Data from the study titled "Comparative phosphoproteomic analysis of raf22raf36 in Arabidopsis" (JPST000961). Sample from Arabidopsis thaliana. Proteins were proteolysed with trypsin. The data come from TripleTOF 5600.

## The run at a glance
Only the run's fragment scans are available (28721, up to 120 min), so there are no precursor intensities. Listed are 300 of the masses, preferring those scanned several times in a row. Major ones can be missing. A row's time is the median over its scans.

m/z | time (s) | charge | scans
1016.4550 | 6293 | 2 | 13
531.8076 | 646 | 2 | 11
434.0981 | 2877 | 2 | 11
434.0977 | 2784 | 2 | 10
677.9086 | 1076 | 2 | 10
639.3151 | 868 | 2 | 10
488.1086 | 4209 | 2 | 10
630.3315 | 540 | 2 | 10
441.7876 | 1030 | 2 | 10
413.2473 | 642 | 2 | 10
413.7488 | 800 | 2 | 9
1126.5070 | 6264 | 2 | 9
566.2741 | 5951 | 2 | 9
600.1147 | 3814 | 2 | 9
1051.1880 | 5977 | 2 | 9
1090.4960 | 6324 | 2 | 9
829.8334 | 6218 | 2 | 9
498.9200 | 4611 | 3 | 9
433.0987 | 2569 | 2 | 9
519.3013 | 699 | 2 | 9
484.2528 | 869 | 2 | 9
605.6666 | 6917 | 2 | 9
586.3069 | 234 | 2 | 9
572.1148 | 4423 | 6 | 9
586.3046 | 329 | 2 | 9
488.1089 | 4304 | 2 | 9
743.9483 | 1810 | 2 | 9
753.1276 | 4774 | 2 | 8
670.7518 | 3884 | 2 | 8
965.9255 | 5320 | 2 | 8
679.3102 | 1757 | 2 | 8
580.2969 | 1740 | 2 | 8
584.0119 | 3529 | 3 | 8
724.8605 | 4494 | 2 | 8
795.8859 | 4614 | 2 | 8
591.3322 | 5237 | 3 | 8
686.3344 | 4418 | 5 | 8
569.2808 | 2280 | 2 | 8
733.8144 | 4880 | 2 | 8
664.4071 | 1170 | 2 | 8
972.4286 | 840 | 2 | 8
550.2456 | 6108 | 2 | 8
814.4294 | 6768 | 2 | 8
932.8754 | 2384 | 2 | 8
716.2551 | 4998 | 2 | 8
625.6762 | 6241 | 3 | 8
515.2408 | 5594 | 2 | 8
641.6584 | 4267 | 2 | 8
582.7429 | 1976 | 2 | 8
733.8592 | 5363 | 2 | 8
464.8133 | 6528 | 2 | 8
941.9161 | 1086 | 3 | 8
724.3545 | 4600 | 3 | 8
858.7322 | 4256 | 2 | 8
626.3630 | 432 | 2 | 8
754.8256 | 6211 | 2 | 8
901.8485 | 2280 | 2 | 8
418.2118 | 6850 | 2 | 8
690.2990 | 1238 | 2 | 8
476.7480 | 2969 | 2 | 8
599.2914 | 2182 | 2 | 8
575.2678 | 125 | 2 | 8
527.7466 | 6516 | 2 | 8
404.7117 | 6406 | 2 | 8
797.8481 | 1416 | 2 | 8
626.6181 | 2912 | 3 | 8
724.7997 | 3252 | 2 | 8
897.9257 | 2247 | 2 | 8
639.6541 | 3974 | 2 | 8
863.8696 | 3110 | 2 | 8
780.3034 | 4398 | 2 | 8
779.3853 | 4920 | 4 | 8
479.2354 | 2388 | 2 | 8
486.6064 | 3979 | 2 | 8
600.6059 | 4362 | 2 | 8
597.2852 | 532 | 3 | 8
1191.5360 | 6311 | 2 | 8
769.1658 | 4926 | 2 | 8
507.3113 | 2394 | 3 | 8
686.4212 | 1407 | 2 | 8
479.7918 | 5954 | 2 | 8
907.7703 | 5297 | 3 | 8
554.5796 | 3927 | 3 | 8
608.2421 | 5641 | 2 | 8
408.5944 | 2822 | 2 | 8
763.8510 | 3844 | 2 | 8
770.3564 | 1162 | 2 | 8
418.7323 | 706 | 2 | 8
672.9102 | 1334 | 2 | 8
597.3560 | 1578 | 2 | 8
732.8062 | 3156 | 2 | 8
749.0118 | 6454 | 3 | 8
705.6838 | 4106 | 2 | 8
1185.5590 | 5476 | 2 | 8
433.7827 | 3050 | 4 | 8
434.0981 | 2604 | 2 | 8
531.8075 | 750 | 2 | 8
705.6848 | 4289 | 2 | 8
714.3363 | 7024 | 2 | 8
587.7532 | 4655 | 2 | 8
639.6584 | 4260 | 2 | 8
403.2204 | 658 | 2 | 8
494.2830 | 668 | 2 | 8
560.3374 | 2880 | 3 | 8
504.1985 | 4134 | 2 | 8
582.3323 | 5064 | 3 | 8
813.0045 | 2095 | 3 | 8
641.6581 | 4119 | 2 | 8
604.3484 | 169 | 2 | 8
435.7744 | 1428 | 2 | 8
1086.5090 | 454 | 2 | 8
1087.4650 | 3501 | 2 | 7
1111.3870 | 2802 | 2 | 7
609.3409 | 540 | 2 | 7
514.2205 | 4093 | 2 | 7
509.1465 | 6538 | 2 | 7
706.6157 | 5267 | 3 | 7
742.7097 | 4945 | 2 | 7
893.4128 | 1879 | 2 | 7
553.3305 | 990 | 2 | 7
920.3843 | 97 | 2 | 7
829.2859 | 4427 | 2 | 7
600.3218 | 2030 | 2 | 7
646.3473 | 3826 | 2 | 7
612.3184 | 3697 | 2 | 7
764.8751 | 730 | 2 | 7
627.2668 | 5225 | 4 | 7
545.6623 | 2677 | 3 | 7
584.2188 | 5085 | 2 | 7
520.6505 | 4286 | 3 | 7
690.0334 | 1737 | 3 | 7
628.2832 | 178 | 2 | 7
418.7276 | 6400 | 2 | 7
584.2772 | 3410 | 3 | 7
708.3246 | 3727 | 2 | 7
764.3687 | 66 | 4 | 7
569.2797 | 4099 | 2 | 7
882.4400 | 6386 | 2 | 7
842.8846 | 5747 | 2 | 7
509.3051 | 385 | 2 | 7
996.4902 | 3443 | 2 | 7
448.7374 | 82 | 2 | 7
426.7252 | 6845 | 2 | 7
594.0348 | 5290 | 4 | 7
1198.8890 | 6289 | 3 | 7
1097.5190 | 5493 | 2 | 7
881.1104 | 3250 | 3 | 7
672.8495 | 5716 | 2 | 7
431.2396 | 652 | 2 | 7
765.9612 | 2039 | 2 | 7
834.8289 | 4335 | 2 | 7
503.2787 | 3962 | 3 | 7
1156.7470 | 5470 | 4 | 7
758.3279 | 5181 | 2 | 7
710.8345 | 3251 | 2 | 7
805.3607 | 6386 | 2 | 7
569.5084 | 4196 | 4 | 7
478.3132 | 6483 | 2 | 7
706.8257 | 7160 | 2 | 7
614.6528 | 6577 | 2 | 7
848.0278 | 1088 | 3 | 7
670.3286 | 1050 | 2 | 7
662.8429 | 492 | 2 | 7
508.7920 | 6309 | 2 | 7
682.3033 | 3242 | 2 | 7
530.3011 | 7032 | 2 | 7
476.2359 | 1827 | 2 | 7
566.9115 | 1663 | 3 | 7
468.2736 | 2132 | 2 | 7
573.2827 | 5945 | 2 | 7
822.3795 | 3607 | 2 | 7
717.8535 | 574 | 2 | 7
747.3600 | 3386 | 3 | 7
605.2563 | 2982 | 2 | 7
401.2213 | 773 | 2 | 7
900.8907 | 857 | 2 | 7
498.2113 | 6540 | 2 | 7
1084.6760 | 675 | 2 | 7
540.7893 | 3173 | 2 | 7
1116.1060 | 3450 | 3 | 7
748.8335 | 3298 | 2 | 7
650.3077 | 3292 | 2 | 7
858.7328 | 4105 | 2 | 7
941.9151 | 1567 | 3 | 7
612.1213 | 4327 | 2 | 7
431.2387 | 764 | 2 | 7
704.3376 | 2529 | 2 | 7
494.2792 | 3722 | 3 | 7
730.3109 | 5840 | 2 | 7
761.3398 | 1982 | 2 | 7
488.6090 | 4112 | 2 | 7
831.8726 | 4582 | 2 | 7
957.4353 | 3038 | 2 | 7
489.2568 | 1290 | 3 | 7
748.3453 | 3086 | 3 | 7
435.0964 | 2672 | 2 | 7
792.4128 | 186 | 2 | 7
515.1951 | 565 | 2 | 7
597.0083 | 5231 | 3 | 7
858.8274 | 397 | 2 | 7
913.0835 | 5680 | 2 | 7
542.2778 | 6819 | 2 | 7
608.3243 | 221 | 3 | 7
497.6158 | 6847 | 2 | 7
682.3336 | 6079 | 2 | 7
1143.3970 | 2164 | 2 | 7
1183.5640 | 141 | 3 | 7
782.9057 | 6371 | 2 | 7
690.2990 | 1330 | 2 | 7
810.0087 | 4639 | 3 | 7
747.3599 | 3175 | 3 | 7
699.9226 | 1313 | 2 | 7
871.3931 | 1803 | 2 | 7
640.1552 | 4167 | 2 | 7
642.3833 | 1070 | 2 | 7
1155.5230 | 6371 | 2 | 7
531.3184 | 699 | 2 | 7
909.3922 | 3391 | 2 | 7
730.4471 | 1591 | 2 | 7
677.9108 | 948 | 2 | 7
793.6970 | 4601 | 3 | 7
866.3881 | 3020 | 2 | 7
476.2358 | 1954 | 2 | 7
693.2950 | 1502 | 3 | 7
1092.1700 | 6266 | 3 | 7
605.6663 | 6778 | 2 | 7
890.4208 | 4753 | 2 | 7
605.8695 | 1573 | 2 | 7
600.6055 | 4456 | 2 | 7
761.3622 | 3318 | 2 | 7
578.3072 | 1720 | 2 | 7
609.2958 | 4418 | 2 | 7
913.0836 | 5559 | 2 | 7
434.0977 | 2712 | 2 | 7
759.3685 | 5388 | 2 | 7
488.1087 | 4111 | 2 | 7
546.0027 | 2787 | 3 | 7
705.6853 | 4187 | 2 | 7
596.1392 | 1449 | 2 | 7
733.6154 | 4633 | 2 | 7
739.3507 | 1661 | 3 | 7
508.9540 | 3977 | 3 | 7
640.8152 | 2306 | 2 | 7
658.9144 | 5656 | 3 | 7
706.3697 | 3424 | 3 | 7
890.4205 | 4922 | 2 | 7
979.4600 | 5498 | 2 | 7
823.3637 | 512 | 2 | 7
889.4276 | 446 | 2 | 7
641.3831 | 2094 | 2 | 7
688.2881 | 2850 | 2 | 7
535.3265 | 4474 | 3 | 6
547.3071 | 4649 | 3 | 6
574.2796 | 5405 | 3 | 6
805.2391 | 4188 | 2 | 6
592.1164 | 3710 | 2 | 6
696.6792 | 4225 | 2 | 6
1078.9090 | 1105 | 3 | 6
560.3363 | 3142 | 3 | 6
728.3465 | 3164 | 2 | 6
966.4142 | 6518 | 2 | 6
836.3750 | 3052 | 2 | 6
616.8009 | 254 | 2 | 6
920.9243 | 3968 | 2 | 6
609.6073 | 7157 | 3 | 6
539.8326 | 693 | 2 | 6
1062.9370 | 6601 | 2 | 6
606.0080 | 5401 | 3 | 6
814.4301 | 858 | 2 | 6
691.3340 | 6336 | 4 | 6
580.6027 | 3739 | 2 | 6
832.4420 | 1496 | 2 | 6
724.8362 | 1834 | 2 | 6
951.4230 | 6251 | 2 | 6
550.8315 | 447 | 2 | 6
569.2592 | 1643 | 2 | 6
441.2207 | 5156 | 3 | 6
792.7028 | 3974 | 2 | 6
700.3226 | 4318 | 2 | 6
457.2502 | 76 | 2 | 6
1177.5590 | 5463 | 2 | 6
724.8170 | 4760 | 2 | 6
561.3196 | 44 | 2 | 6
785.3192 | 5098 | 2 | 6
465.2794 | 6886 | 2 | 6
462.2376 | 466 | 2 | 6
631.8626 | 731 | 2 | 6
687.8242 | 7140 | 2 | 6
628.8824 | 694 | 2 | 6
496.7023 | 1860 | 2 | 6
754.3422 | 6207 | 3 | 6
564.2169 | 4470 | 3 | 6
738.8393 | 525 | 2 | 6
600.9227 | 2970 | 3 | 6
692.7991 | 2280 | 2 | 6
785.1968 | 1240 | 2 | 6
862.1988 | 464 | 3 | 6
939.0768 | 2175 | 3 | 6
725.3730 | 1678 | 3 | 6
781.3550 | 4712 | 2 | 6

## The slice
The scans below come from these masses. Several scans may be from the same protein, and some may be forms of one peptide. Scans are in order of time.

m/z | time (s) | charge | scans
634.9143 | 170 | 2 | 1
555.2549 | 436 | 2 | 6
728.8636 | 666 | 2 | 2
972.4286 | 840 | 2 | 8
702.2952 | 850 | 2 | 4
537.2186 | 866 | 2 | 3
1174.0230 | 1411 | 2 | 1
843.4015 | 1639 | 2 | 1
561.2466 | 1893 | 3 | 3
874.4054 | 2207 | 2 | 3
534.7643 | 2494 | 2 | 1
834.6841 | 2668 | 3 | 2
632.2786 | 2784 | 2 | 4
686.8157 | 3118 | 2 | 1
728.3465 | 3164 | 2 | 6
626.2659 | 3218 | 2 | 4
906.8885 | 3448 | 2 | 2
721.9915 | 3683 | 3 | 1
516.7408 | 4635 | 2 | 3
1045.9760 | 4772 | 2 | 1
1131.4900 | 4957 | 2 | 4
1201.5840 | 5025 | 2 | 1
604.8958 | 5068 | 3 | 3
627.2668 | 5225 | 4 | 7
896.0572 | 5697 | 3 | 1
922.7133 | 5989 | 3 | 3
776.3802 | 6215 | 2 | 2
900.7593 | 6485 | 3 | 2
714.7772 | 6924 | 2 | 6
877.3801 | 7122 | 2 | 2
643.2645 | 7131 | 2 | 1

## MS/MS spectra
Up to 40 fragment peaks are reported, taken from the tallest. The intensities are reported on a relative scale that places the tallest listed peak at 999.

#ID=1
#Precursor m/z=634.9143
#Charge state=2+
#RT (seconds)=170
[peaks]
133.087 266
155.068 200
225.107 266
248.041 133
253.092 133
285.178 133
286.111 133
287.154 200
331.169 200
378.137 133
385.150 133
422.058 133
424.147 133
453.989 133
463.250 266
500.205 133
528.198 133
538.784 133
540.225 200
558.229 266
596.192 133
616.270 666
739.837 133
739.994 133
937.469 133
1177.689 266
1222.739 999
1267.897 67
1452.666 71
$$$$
Peptide call: not identified

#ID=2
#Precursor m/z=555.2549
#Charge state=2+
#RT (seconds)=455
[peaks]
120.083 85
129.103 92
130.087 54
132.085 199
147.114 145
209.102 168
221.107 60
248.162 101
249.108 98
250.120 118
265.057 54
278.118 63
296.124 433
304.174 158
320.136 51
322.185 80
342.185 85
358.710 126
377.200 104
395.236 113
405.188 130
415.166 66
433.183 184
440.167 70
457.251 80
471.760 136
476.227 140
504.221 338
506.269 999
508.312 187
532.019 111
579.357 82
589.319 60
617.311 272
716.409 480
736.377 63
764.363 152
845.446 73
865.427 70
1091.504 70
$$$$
Peptide call: S[Phospho]PEHALFTK - 0.99
Fragment assignments: precursor-H3PO4++ = 506.269, y6 = 716.409, b3-H3PO4 = 296.124, b5-H3PO4 = 504.221, b6-H3PO4 = 617.311, y4 = 508.312, b4-H3PO4 = 433.183, b7-H3PO4 = 764.363, y1 = 147.114, y8++ = 471.760, y6++ = 358.710, y3 = 395.236, y2 = 248.162, y1-H2O = 129.103, imm(F) = 120.083, y5 = 579.357, y7 = 845.446, b8-H3PO4 = 865.427, b2 = 265.057, y1-NH3 = 130.087

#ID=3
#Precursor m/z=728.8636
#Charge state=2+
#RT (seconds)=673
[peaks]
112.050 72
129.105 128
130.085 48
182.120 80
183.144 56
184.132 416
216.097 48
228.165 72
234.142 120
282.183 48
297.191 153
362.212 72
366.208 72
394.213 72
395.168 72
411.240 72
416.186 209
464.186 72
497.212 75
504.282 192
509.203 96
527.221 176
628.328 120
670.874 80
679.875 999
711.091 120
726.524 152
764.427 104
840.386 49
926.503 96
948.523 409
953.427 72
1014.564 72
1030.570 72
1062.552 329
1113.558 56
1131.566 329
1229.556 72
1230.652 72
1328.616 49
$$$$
Peptide call: KVS[Phospho]NPSFIAAQSK - 0.99
Fragment assignments: precursor-H3PO4++ = 679.875, y9 = 948.523, y11-H3PO4 = 1131.566, y10 = 1062.552, y5 = 504.282, b3-H3PO4 = 297.191, y2 = 234.142, y7 = 764.427, b4 = 509.203, b9-H3PO4 = 926.503, b3 = 395.168, b4-H3PO4 = 411.240, y11 = 1229.556, y12-H3PO4 = 1230.652, y12 = 1328.616, y1-NH3 = 130.085, int. QS = 216.097

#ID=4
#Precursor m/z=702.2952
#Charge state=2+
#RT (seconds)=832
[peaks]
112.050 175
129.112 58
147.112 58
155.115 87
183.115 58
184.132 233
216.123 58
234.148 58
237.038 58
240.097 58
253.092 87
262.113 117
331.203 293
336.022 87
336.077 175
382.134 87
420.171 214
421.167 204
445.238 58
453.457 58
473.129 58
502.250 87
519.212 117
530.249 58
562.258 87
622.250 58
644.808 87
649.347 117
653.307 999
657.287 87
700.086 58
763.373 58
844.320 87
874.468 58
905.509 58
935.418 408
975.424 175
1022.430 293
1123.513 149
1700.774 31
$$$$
Peptide call: S[Phospho]ITSGDNFGNPSK - 0.99
Fragment assignments: precursor-H3PO4++ = 653.307, y9 = 935.418, y3 = 331.203, b10-H3PO4 = 975.424, y11 = 1123.513, a2 = 253.092, b3 = 382.134, y11++ = 562.258, b7-H3PO4 = 657.287, y2 = 234.148, y1 = 147.112, b2-H3PO4 = 183.115, y4 = 445.238, y7 = 763.373

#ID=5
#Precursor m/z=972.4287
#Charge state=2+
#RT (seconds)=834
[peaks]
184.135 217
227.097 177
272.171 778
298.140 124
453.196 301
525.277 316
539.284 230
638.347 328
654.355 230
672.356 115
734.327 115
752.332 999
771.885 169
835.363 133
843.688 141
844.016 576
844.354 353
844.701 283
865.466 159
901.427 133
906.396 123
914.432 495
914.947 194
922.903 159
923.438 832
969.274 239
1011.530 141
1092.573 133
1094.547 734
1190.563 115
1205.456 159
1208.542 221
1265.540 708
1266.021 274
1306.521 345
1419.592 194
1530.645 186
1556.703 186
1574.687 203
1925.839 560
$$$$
Peptide call: VPEAQITNSAT[Phospho]PTTT[Phospho]PR - 0.85; else VPEAQITNSAT[Phospho]PTT[Phospho]TPR - 0.05
Fragment assignments (best match): y6 = 752.332, precursor-H3PO4++ = 923.438, y2 = 272.171, b11-H3PO4 = 1094.547, y11 = 1306.521, b6 = 638.347, int. PEAQI = 539.284, y6-H3PO4 = 654.355, y11-H3PO4 = 1208.542, b15-H3PO4 = 1574.687, y12 = 1419.592, y13-NH3 = 1530.645, y16++ = 922.903, y10 = 1205.456, b10 = 1011.530, y7-H3PO4 = 835.363, int. PEA = 298.140, y8-H3PO4 = 906.396, y6-H2O = 734.327

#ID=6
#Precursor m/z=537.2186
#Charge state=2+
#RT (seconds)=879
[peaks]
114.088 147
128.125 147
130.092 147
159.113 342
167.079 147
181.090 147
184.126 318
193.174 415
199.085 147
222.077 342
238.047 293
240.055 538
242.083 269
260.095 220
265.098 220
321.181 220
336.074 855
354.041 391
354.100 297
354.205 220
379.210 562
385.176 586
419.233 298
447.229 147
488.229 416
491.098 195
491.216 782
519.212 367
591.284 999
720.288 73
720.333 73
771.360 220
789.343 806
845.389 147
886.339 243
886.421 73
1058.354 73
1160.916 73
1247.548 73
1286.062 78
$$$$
Peptide call: SVS[Phospho]EPDFGR - 0.80; else S[Phospho]VSEPDFGR - 0.15
Fragment assignments (best match): y5 = 591.284, y7-H3PO4 = 789.343, b4-H3PO4 = 385.176, y3 = 379.210, precursor-H3PO4++ = 488.229, a2 = 159.113, b3 = 354.100, y6 = 720.333

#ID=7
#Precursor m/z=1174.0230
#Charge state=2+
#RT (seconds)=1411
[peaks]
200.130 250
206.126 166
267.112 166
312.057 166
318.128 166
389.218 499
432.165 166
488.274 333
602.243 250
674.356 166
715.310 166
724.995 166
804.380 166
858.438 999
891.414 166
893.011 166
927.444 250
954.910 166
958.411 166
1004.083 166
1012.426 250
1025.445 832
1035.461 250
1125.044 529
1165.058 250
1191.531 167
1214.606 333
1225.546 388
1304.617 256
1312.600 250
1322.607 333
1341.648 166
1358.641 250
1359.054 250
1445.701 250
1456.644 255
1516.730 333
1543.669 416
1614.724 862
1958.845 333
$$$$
Peptide call: NTSETSIASGSSSIS[Phospho]PSGEVNQK - 0.95
Fragment assignments: y8 = 858.438, y16 = 1614.724, y9 = 1025.445, precursor-H3PO4++ = 1125.044, y3 = 389.218, y15 = 1543.669, y11 = 1225.546, y4 = 488.274, y12-H3PO4 = 1214.606, b14 = 1322.607, y16-H3PO4 = 1516.730, b20 = 1958.845, b14-H2O = 1304.617, y14 = 1456.644, b6-H2O = 602.243, y9-H3PO4 = 927.444, b11 = 1035.461, y12 = 1312.600, y14-H3PO4 = 1358.641, y15-H3PO4 = 1445.701, b13-H2O = 1191.531, b4 = 432.165, y6 = 674.356, b8 = 804.380, b9 = 891.414

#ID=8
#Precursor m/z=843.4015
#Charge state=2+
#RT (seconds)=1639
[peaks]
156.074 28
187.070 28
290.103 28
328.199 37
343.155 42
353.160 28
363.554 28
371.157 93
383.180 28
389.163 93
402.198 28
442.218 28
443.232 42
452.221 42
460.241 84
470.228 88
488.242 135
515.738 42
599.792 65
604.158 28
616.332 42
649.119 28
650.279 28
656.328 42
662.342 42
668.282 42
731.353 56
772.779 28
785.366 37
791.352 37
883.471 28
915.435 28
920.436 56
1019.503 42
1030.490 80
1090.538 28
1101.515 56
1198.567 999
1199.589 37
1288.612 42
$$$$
Peptide call: VSDSVPAPSDDAEQLR - 0.90
Fragment assignments: y11 = 1198.567, b5 = 488.242, b4-H2O = 371.157, b4 = 389.163, b5-H2O = 470.228, a5 = 460.241, y9 = 1030.490, y11++ = 599.792, y10 = 1101.515, y9++ = 515.738, y5 = 616.332, b7 = 656.328, y15-NH3++ = 785.366, int. DA = 187.070

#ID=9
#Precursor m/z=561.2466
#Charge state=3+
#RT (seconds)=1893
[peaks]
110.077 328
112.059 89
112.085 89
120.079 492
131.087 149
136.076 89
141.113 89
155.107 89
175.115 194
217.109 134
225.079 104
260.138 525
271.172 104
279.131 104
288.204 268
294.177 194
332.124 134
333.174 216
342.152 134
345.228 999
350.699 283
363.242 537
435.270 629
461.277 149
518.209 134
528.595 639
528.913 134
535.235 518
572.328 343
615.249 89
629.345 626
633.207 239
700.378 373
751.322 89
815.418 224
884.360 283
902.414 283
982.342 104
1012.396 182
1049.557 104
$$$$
Peptide call: RHS[Phospho]GDFSDAGHFLR - 0.99
Fragment assignments: precursor-H3PO4+++ = 528.595, y3 = 435.270, y5 = 629.345, b5-H3PO4 = 535.235, imm(F) = 120.079, y6 = 700.378, y4 = 572.328, y6++ = 350.699, b8-H3PO4 = 884.360, y2 = 288.204, b5 = 633.207, y7 = 815.418, int. GHF = 342.152, y2-NH3 = 271.172, b8 = 982.342, imm(R-NH3) = 112.085

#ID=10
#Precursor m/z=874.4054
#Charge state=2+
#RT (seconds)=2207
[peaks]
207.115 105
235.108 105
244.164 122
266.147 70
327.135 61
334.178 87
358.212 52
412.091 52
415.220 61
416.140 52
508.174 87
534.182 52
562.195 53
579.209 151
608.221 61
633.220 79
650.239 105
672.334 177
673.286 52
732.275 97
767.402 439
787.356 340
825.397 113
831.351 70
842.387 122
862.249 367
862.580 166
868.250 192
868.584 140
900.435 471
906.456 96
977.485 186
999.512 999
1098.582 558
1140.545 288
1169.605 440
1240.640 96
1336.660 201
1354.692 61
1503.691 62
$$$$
Peptide call: YDDNAAVVIDQEGNPK - 0.99
Fragment assignments: y9 = 999.512, y10 = 1098.582, y8 = 900.435, y11 = 1169.605, y7 = 787.356, y13-H2O = 1336.660, y6 = 672.334, b5 = 579.209, y2 = 244.164, b6 = 650.239, b7-NH3 = 732.275, y12 = 1240.640, b4 = 508.174, b6-NH3 = 633.220, b8-NH3 = 831.351, y13 = 1354.692, y3 = 358.212, int. DDNA = 416.140

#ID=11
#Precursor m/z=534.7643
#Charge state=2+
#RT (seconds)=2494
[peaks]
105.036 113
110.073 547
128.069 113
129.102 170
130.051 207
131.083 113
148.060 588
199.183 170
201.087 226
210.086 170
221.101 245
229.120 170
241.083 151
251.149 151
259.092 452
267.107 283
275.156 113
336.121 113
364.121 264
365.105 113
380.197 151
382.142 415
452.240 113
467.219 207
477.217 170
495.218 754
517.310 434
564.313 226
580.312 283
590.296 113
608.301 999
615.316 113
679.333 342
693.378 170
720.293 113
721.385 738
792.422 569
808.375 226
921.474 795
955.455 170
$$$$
Peptide call: IDEHLLAEE - 0.99
Fragment assignments: b5 = 608.301, b4 = 495.218, b6 = 721.385, y1 = 148.060, b7 = 792.422, y2-H2O = 259.092, int. EH = 267.107, int. AE = 201.087, y1-H2O = 130.051, b2 = 229.120, int. HL = 251.149, b5-H2O = 590.296

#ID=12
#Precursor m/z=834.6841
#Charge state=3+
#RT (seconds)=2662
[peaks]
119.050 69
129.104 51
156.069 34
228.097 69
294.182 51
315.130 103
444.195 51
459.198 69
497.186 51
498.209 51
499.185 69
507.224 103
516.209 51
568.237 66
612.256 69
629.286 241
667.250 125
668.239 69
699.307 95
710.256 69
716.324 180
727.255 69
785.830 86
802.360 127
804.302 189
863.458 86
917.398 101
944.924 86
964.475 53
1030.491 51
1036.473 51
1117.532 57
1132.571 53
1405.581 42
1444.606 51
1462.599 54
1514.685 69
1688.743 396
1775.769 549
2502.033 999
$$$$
Peptide call: TGSSS[Phospho]NISPEGSGGSSLLHC[Carbamidomethyl]AC[Carbamidomethyl]EK - 0.30; else TGS[Phospho]SSNISPEGSGGSSLLHC[Carbamidomethyl]AC[Carbamidomethyl]EK - 0.25; else T[Phospho]GSSSNISPEGSGGSSLLHC[Carbamidomethyl]AC[Carbamidomethyl]EK - 0.15; else TGSS[Phospho]SNISPEGSGGSSLLHC[Carbamidomethyl]AC[Carbamidomethyl]EK - 0.15
Fragment assignments (best match): precursor = 2502.033, y17 = 1775.769, y16 = 1688.743, b7-H3PO4 = 629.286, y6 = 804.302, b8-H3PO4 = 716.324, y5 = 667.250, b4-H2O = 315.130, y4 = 507.224, y7 = 917.398, y18++ = 944.924, b7 = 727.255, b3-H2O = 228.097, y7++ = 459.198, y9 = 1117.532, b6-H3PO4 = 516.209, y8 = 1030.491, y20-H3PO4++ = 1036.473, y14-H2O = 1444.606

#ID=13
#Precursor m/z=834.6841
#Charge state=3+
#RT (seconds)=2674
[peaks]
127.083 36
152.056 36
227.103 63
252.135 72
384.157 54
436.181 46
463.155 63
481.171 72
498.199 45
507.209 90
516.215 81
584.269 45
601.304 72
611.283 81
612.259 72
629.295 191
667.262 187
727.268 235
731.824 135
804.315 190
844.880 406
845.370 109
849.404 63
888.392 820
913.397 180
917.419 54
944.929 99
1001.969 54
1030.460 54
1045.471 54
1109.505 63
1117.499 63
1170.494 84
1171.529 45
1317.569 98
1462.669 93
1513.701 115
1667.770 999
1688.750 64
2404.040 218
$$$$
Peptide call: T[Phospho]GSSSNISPEGSGGSSLLHC[Carbamidomethyl]AC[Carbamidomethyl]EK - 0.35; else TGS[Phospho]SSNISPEGSGGSSLLHC[Carbamidomethyl]AC[Carbamidomethyl]EK - 0.25; else TGSS[Phospho]SNISPEGSGGSSLLHC[Carbamidomethyl]AC[Carbamidomethyl]EK - 0.25
Fragment assignments (best match): y17++ = 888.392, y16++ = 844.880, b7 = 727.268, b7-H3PO4 = 629.295, y6 = 804.315, y5 = 667.262, y14++ = 731.824, y18++ = 944.929, y14 = 1462.669, b6-H3PO4 = 516.215, y16 = 1688.750, int. PE = 227.103, y9 = 1117.499, y19++ = 1001.969, y20++ = 1045.471, y3 = 436.181

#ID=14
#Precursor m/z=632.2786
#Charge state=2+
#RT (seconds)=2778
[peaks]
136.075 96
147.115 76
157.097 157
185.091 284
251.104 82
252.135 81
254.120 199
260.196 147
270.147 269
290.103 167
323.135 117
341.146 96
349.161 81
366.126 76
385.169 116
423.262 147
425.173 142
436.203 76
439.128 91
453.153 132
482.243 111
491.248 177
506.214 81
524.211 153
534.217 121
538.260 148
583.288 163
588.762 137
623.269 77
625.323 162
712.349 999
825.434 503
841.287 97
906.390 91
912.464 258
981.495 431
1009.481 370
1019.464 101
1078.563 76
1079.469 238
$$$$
Peptide call: SPS[Phospho]SLSSDYIK - 0.95
Fragment assignments: y6 = 712.349, y7 = 825.434, y9-H3PO4 = 981.495, b2 = 185.091, y8 = 912.464, y9 = 1079.469, y9-H3PO4++ = 491.248, precursor-H3PO4++ = 583.288, y5 = 625.323, a2 = 157.097, y2 = 260.196, y3 = 423.262, y10++ = 588.762, b10-H3PO4 = 1019.464, b8 = 841.287, imm(Y) = 136.075, b4-H3PO4 = 341.146, b4 = 439.128, b9-H3PO4 = 906.390, precursor-H2O++ = 623.269, y1 = 147.115, int. SDY = 366.126

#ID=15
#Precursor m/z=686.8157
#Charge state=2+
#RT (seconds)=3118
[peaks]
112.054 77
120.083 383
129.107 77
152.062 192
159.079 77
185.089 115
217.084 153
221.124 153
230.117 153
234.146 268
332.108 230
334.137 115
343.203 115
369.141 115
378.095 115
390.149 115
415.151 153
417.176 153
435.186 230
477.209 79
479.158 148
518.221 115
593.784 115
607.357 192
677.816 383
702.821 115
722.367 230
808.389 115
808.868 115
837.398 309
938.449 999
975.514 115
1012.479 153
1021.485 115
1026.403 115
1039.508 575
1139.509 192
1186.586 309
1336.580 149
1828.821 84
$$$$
Peptide call: ADFTTDDM[Oxidation]ILSK - 0.99
Fragment assignments: y8 = 938.449, y9 = 1039.508, imm(F) = 120.083, precursor-H2O++ = 677.816, y7 = 837.398, y10 = 1186.586, y2 = 234.146, int. TDD = 332.108, b4 = 435.186, y6 = 722.367, y5 = 607.357, b10 = 1139.509, b4-H2O = 417.176, b3 = 334.137, int. DDM[Oxidation] = 378.095, b5-H2O = 518.221, y10++ = 593.784, y9-H2O = 1021.485, b9 = 1026.403, a2 = 159.079

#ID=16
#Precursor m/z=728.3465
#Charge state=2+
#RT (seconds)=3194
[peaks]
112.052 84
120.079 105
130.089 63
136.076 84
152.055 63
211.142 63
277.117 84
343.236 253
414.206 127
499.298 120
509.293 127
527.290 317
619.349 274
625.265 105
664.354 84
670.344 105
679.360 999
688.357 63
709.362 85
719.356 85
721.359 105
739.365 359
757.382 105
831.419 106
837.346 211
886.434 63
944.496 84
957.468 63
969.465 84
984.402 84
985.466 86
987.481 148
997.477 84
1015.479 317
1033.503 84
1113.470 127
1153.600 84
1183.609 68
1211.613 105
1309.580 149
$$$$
Peptide call: RTSS[Phospho]IPDFEPVK - 0.50; else RTS[Phospho]SIPDFEPVK - 0.30; else RT[Phospho]SSIPDFEPVK - 0.15
Fragment assignments (best match): precursor-H3PO4++ = 679.360, b7-H3PO4 = 739.365, b5-H3PO4 = 527.290, b9-H3PO4 = 1015.479, y5 = 619.349, y3 = 343.236, b7 = 837.346, b11 = 1309.580, b4-H3PO4 = 414.206, b9 = 1113.470, y7 = 831.419, imm(F) = 120.079, b5 = 625.265, b11-H3PO4 = 1211.613, precursor-H2O++ = 719.356, int. FE = 277.117, y8 = 944.496, b8 = 984.402, b8-H3PO4 = 886.434, int. IP = 211.142

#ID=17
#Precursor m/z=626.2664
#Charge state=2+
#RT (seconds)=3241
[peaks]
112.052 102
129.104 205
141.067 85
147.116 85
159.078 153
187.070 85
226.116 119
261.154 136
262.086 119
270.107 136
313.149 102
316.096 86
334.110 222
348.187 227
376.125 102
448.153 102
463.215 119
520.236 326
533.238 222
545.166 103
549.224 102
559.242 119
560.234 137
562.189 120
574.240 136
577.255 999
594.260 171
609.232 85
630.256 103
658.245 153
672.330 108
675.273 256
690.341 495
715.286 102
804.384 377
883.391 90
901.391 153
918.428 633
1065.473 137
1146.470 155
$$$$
Peptide call: DAM[Oxidation]NNLGGDSNK - 0.99
Fragment assignments: y6 = 577.255, y9 = 918.428, y7 = 690.341, y8 = 804.384, y5 = 520.236, b6 = 675.273, y3 = 348.187, b3 = 334.110, y10++ = 533.238, y1-H2O = 129.104, a2 = 159.078, b6-NH3 = 658.245, y9-NH3 = 901.391, y6-NH3 = 560.234, y10 = 1065.473, y2 = 261.154, b3-CH4SO = 270.107, b5 = 562.189, int. M[Oxidation]N = 262.086, y4 = 463.215, y6-H2O = 559.242, y7-H2O = 672.330, b5-NH3 = 545.166, int. M[Oxidation]NN = 376.125, b4 = 448.153, b3-H2O = 316.096, y1 = 147.116, b2 = 187.070

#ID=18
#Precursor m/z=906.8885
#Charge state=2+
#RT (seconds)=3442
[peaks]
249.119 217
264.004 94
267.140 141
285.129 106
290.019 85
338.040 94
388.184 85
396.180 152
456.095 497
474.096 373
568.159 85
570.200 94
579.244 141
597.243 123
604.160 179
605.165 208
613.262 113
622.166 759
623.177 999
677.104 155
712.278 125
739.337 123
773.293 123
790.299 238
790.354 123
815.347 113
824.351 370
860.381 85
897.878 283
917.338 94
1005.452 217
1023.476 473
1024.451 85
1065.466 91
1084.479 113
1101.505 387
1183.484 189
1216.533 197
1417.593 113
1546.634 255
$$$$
Peptide call: GTGTANQC[Carbamidomethyl]PTIDGGSETF - 0.90
Fragment assignments: y10 = 1023.476, b11 = 1101.505, precursor-H2O++ = 897.878, b16 = 1546.634, b8 = 790.299, y2-H2O = 249.119, y10-H2O = 1005.452, b12 = 1216.533, y11 = 1183.484, y3 = 396.180, y6-H2O = 579.244, y7 = 712.278, y6 = 597.243, b8-NH3 = 773.293, b7-NH3 = 613.262, b11-NH3 = 1084.479, b15 = 1417.593, b5 = 388.184

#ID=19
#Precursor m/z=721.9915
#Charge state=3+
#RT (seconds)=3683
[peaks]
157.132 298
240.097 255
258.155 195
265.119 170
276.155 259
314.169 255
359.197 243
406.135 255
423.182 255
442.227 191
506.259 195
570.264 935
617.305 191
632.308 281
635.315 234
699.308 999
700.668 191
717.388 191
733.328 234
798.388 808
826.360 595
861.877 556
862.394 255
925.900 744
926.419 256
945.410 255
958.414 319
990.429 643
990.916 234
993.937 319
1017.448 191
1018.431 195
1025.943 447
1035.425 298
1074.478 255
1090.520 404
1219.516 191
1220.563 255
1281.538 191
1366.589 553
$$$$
Peptide call: LAEQAERYEEM[Oxidation]VEFM[Oxidation]EK - 0.99
Fragment assignments: y5 = 699.308, y4 = 570.264, y14++ = 925.900, y15++ = 990.429, y12++ = 826.360, y13++ = 861.877, b11 = 1366.589, y16++ = 1025.943, b9 = 1090.520, y16-CH4SO++ = 993.937, a2 = 157.132, y2 = 276.155, b14-H2O++ = 862.394, b3 = 314.169, y3 = 423.182, y7 = 945.410, b12++ = 733.328, y4-CH4SO = 506.259, b4 = 442.227

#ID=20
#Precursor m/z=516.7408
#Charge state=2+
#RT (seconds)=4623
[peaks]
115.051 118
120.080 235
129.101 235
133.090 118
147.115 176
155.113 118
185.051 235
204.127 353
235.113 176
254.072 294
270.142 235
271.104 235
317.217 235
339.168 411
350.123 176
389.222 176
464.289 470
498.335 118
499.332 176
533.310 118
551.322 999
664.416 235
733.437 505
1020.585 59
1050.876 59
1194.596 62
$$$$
Peptide call: SNS[Phospho]LSFLGK - 0.80; else S[Phospho]NSLSFLGK - 0.15
Fragment assignments (best match): y5 = 551.322, y7-H3PO4 = 733.437, y4 = 464.289, y6 = 664.416, imm(F) = 120.080, y1-H2O = 129.101, b3-H3PO4 = 271.104, y3 = 317.217, y1 = 147.115, y5-H2O = 533.310

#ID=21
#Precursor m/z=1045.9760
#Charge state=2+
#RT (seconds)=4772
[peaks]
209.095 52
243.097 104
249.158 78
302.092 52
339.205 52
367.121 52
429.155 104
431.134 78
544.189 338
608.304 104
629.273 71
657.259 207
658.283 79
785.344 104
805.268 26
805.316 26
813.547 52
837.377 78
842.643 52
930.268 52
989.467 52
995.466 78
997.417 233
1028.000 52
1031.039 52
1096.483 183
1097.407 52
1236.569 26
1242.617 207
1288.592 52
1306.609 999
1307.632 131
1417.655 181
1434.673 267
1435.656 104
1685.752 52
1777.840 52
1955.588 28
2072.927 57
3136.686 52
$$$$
Peptide call: [Acetyl]-AEADDIQPIVC[Carbamidomethyl]DNGTGM[Oxidation]VK - 0.99
Fragment assignments: y12 = 1306.609, b5 = 544.189, y13 = 1434.673, y9 = 997.417, y12-CH4SO = 1242.617, y10 = 1096.483, y13-NH3 = 1417.655, b2 = 243.097, b4 = 429.155, y6 = 608.304, b7 = 785.344, y8 = 837.377, b9 = 995.466, int. IQP = 339.205, y18++ = 989.467, y12-H2O = 1288.592, y16 = 1777.840, b11-H2O = 1236.569

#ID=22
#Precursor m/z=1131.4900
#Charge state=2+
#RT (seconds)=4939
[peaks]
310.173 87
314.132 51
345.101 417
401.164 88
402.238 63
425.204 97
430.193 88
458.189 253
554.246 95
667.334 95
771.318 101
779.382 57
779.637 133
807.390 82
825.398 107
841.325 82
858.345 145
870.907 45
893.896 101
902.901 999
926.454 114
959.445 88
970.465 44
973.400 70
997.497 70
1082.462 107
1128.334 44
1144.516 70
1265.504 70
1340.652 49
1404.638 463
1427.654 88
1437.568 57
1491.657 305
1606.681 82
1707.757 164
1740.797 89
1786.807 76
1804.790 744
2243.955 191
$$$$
Peptide call: DNDLPTDSPYM[Oxidation]ATGTLEDYK - 0.99
Fragment assignments: y16++ = 902.901, y16 = 1804.790, y12 = 1404.638, b3 = 345.101, y13 = 1491.657, b4 = 458.189, y15 = 1707.757, b8 = 858.345, y8 = 926.454, y7 = 825.398, b7 = 771.318, y16-H2O++ = 893.896, y3 = 425.204, y4 = 554.246, y5 = 667.334, y16-CH4SO = 1740.797, int. PTDS = 401.164, a4 = 430.193, y17++ = 959.445, y2 = 310.173, y14 = 1606.681, y7-H2O = 807.390, b8-NH3 = 841.325, y16-H2O = 1786.807, y10 = 1144.516, b11 = 1265.504, y9 = 997.497, b13 = 1437.568, int. PTD = 314.132, y16-CH4SO++ = 870.907

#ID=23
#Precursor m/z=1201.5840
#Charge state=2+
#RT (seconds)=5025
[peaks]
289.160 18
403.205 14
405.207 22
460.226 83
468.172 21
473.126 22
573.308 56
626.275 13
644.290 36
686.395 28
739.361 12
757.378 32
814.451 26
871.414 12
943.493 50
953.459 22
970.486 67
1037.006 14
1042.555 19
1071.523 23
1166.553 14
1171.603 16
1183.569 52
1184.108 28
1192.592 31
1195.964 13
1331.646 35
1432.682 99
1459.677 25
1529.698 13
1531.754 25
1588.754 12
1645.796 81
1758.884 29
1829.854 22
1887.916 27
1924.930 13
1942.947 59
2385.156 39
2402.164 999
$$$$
Peptide call: DTLGQEINVTC[Carbamidomethyl]EVQQLLGNNR via the M+1 peak - 0.90
Fragment assignments: y4 = 460.226, b9 = 970.486, y5 = 573.308, b6 = 644.290, b7 = 757.378, precursor-NH3++ = 1192.592, y6 = 686.395, y7 = 814.451, b13 = 1459.677, b10 = 1071.523, b9-NH3 = 953.459, y2 = 289.160, y3 = 403.205, b6-H2O = 626.275, b17-NH3 = 1924.930, b7-H2O = 739.361, b8 = 871.414

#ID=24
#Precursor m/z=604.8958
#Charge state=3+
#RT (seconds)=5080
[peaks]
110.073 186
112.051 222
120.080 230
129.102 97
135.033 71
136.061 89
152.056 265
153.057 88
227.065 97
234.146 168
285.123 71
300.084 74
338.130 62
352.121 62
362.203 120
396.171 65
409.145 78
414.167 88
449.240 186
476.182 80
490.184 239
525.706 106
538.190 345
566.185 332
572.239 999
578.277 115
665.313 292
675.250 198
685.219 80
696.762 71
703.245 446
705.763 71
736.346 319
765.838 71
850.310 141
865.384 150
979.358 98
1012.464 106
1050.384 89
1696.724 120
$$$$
Peptide call: S[Phospho]DDEHHFEASESGASK - 0.99
Fragment assignments: precursor-H3PO4+++ = 572.239, b6-H3PO4 = 703.245, b5-H3PO4 = 566.185, y8 = 736.346, y7 = 665.313, b8-H3PO4++ = 490.184, imm(F) = 120.080, y5 = 449.240, imm(H) = 110.073, y2 = 234.146, y9 = 865.384, b7-H3PO4 = 850.310, y4 = 362.203, y6 = 578.277, b9-H3PO4++ = 525.706, y10 = 1012.464, b8-H3PO4 = 979.358, y1-H2O = 129.102, b9-H3PO4 = 1050.384, b3-H3PO4 = 300.084, b13-H3PO4++ = 705.763, y14++ = 765.838, b6-H3PO4++ = 352.121

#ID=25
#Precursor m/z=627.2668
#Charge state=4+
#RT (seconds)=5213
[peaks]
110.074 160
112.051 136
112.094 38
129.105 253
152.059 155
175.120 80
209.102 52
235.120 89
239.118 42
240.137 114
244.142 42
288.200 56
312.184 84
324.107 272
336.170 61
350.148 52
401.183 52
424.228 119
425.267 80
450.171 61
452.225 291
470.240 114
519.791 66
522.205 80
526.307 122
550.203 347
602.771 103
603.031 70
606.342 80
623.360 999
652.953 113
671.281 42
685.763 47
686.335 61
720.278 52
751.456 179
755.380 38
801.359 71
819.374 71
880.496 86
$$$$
Peptide call: RS[Phospho]PEPHDSS[Phospho]EADSAEKPTHIR - 0.60; else RS[Phospho]PEPHDS[Phospho]SEADSAEKPTHIR - 0.35; else RS[Phospho]PEPHDSSEADS[Phospho]AEKPTHIR - 0.05
Fragment assignments (best match): y5 = 623.360, b4 = 550.203, b4-H3PO4 = 452.225, b2 = 324.107, y6 = 751.456, imm(H) = 110.074, y4 = 526.307, y17+++ = 652.953, precursor-H3PO4++++ = 602.771, int. PH = 235.120, y7 = 880.496, y5++ = 312.184, a4 = 522.205, y5-NH3 = 606.342, y1 = 175.120, y3 = 425.267, b7-H3PO4 = 801.359, y9++ = 519.791, b7++ = 450.171, b6-H3PO4 = 686.335, y2 = 288.200, b7-H3PO4++ = 401.183, b12-H3PO4++ = 685.763

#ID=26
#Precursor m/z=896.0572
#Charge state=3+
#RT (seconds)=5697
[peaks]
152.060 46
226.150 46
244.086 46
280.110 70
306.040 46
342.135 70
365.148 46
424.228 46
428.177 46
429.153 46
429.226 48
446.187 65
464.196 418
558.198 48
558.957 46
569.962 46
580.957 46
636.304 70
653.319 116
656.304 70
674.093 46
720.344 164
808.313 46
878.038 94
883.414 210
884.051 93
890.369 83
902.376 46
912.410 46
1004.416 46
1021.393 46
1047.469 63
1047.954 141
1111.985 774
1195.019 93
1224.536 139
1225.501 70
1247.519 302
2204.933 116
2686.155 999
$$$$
Peptide call: KPNPSETEPEDSKPEPSEDEPSSSS - 0.90
Fragment assignments: precursor = 2686.155, b20++ = 1111.985, y5 = 464.196, b23++ = 1247.519, b8 = 883.414, b13++ = 720.344, b11 = 1224.536, b6 = 653.319, b20-H2O = 2204.933, b22-H2O++ = 1195.019, precursor-NH3+++ = 890.369, y3 = 280.110, b6-NH3 = 636.304, y5-H2O = 446.187, b19++ = 1047.469, int. NPSE = 428.177, y17++ = 902.376, y10 = 1021.393

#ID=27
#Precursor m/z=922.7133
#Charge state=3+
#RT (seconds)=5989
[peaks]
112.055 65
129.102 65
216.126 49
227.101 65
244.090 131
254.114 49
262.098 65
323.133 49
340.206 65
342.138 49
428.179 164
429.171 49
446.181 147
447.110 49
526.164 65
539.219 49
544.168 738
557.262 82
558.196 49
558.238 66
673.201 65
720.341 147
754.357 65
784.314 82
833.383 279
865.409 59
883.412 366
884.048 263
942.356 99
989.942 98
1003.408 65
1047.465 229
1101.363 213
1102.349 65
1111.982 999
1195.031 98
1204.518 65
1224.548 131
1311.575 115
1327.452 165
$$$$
Peptide call: KPNPSETEPEDSKPEPSEDEPSS[Phospho]SS - 0.30; else KPNPSETEPEDSKPEPSEDEPSSSS[Phospho] - 0.25; else KPNPSETEPEDSKPEPSEDEPSSS[Phospho]S - 0.25; else KPNPSETEPEDSKPEPSEDEPS[Phospho]SSS - 0.10
Fragment assignments (best match): b20++ = 1111.982, y5 = 544.168, b8 = 883.412, b15++ = 833.383, b19++ = 1047.465, y10 = 1101.363, y12 = 1327.452, int. NPSE = 428.179, y5-H3PO4 = 446.181, b13++ = 720.341, b11 = 1224.548, b12 = 1311.575, y17++ = 942.356, b18++ = 989.942, b22-H2O++ = 1195.031, int. EP = 227.101, y5-H2O = 526.164, y6 = 673.201, b8-H2O = 865.409, y4 = 447.110

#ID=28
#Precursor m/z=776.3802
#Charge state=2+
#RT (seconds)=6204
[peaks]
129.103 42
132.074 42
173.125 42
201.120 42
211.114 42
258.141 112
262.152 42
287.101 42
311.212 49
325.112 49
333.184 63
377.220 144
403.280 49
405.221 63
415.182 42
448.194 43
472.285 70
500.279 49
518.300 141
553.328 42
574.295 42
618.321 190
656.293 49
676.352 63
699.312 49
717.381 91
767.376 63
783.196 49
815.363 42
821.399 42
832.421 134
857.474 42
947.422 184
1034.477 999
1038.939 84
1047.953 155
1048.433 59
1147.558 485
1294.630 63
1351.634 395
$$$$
Peptide call: SIGFISDDVGLDADK - 0.99
Fragment assignments: y10 = 1034.477, y11 = 1147.558, y13 = 1351.634, y6 = 618.321, y9 = 947.422, a4 = 377.220, b5 = 518.300, y8 = 832.421, b3 = 258.141, y7 = 717.381, y3 = 333.184, b4 = 405.221, precursor-H2O++ = 767.376, y12 = 1294.630, b5-H2O = 500.279, y1-H2O = 129.103, b2 = 201.120, y8-NH3 = 815.363

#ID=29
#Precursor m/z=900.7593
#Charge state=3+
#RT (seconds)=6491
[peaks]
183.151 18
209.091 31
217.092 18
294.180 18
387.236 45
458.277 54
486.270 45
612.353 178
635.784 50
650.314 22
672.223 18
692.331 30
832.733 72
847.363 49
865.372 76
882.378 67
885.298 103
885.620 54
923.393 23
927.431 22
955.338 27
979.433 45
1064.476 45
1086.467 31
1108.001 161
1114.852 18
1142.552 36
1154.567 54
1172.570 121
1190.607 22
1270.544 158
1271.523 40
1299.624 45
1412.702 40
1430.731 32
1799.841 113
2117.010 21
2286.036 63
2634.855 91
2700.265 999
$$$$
Peptide call: FGPLASGLENETTLPSYGSS[Phospho]PPRDK - 0.80; else FGPLASGLENETTLPSYGS[Phospho]SPPRDK - 0.10
Fragment assignments (best match): precursor = 2700.265, y5 = 612.353, y20++ = 1108.001, y11 = 1270.544, y11-H3PO4 = 1172.570, y23+++ = 832.733, y21 = 2286.036, a5 = 458.277, y11++ = 635.784, y19++ = 1064.476, b5 = 486.270, y17++ = 979.433, b13-H2O = 1299.624, b14-H2O = 1412.702, b14 = 1430.731, y9 = 1086.467, y12++ = 692.331, y8 = 923.393, y20-H3PO4 = 2117.010

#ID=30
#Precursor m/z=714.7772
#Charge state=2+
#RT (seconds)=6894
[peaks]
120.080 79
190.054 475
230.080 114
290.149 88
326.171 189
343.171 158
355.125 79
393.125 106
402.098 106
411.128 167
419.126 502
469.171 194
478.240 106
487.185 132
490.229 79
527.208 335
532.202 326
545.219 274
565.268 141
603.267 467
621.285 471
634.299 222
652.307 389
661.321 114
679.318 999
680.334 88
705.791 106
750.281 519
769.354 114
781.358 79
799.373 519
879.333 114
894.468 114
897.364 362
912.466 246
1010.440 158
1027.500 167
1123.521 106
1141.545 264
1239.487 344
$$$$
Peptide call: [Acetyl]-M[Oxidation]NDLFSSSFS[Phospho]R - 0.55; else [Acetyl]-M[Oxidation]NDLFSSS[Phospho]FSR - 0.45
Fragment assignments (best match): y6 = 750.281, y7-H3PO4 = 799.373, b3 = 419.126, b1 = 190.054, y6-H3PO4 = 652.307, y7 = 897.364, y10 = 1239.487, b4 = 532.202, y10-H3PO4 = 1141.545, y8-H3PO4 = 912.466, y9-H3PO4 = 1027.500, y8 = 1010.440, y5-H3PO4 = 565.268, int. ND = 230.080, y7-H2O = 879.333, b3-NH3 = 402.098, y4-H3PO4 = 478.240, imm(F) = 120.080, b3-CH4SO = 355.125, int. NDLF = 490.229

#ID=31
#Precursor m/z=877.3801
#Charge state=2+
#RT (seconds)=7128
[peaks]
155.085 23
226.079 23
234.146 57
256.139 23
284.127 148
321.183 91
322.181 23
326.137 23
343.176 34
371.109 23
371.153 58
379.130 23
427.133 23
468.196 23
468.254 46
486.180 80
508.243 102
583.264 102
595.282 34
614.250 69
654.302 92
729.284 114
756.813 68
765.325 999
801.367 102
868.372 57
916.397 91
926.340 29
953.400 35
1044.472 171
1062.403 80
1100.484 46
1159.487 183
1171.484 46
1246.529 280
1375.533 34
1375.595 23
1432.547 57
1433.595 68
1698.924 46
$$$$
Peptide call: [Gln->pyro-Glu]-QLPGESDQDFADFSSK - 0.99
Fragment assignments: y14++ = 765.325, y11 = 1246.529, y10 = 1159.487, y9 = 1044.472, int. PGE = 284.127, y7 = 801.367, b5 = 508.243, y5 = 583.264, y6 = 654.302, y3 = 321.183, y8 = 916.397, y14-NH3++ = 756.813, b13 = 1433.595, y2 = 234.146, precursor-H2O++ = 868.372, y4 = 468.254, b11 = 1171.484, b9 = 953.400, b6 = 595.282, y12 = 1375.595, b3 = 322.181

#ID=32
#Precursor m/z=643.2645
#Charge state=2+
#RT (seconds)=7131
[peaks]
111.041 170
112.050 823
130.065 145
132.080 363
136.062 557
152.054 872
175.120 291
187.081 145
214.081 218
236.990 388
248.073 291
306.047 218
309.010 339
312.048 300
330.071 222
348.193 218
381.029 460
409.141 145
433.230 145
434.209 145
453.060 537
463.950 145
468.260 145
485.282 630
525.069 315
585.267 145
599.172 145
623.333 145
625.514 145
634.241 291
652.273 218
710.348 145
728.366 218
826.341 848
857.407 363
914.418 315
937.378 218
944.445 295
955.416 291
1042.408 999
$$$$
Peptide call: GWSESSS[Phospho]PNVR - 0.90
Fragment assignments: y9 = 1042.408, y7 = 826.341, y4 = 485.282, y8-H3PO4 = 857.407, y9-H3PO4 = 944.445, b6 = 634.241, y1 = 175.120, y5 = 652.273, y7-H3PO4 = 728.366, y8-H2O = 937.378, y4-NH3 = 468.260

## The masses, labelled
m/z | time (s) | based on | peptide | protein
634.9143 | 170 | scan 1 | unknown | -
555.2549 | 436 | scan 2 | S[Phospho]PEHALFTK | TOL3
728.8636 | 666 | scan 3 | KVS[Phospho]NPSFIAAQSK | IQD32
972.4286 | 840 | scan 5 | VPEAQITNSAT[Phospho]PTTT[Phospho]PR (site uncertain) | SAP domain-containing protein (A0A178V0X9)
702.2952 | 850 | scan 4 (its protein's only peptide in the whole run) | S[Phospho]ITSGDNFGNPSK | LARP1A (rests on one peptide)
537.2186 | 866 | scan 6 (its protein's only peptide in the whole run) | SVS[Phospho]EPDFGR (site uncertain) | SEC16B (rests on one peptide)
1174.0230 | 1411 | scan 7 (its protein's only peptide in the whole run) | NTSETSIASGSSSIS[Phospho]PSGEVNQK | PRMT6 (rests on one peptide)
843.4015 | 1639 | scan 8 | VSDSVPAPSDDAEQLR | ANN1
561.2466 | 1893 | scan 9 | RHS[Phospho]GDFSDAGHFLR | FLZ6
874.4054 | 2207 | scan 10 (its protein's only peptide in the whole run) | YDDNAAVVIDQEGNPK | rpl14 (rests on one peptide)
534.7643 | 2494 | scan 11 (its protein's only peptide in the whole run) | IDEHLLAEE | MLP28 (or a close relative) (rests on one peptide)
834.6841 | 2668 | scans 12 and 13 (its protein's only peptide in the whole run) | T[Phospho]GSSSNISPEGSGGSSLLHC[Carbamidomethyl]AC[Carbamidomethyl]EK (site uncertain) | AGD3 (rests on one peptide)
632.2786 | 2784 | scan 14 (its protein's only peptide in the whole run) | SPS[Phospho]SLSSDYIK | SNX2B (rests on one peptide)
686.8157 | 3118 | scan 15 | ADFTTDDM[Oxidation]ILSK | CSP41B
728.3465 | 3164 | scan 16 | RTSS[Phospho]IPDFEPVK (site uncertain) | ATFDB2
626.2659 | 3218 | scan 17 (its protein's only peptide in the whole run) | DAM[Oxidation]NNLGGDSNK | ACO1 (rests on one peptide)
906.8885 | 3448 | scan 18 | GTGTANQC[Carbamidomethyl]PTIDGGSETF | PSBO1 (or a close relative)
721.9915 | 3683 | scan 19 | LAEQAERYEEM[Oxidation]VEFM[Oxidation]EK | GRF1 (or a close relative)
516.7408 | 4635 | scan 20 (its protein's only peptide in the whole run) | SNS[Phospho]LSFLGK (site uncertain) | UBP8 (rests on one peptide)
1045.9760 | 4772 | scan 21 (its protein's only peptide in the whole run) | [Acetyl]-AEADDIQPIVC[Carbamidomethyl]DNGTGM[Oxidation]VK | ACT2 (rests on one peptide)
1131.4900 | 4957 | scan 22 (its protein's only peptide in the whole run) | DNDLPTDSPYM[Oxidation]ATGTLEDYK | hypothetical protein (A0A7G2E8B7) (rests on one peptide)
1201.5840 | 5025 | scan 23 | DTLGQEINVTC[Carbamidomethyl]EVQQLLGNNR via the M+1 peak | atpB
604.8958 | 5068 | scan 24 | S[Phospho]DDEHHFEASESGASK | ELF5A-2
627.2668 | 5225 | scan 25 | RS[Phospho]PEPHDSS[Phospho]EADSAEKPTHIR (site uncertain) | BTR1
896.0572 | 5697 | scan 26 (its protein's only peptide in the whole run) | KPNPSETEPEDSKPEPSEDEPSSSS | PPC4-2 (rests on one peptide)
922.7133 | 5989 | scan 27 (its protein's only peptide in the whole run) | KPNPSETEPEDSKPEPSEDEPSS[Phospho]SS (site uncertain) | PPC4-2 (rests on one peptide)
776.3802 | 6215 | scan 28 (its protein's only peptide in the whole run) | SIGFISDDVGLDADK | SAM2 (rests on one peptide)
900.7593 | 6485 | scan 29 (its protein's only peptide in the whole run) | FGPLASGLENETTLPSYGSS[Phospho]PPRDK (site uncertain) | ISTL4 (rests on one peptide)
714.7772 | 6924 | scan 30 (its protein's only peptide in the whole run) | [Acetyl]-M[Oxidation]NDLFSSSFS[Phospho]R (site uncertain) | SYP121 (rests on one peptide)
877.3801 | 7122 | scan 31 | [Gln->pyro-Glu]-QLPGESDQDFADFSSK | CSP41B
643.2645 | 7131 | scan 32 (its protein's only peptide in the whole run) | GWSESSS[Phospho]PNVR | At1g62020 (or a close relative) (rests on one peptide)

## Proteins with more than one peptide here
- Scans 15 and 31: 2 peptides of Chloroplast stem-loop binding protein of 41 kDa b, chloroplastic (CSP41B, Q9SA52). These scans cover residues 93-108 and 362-373 of its 378 residues.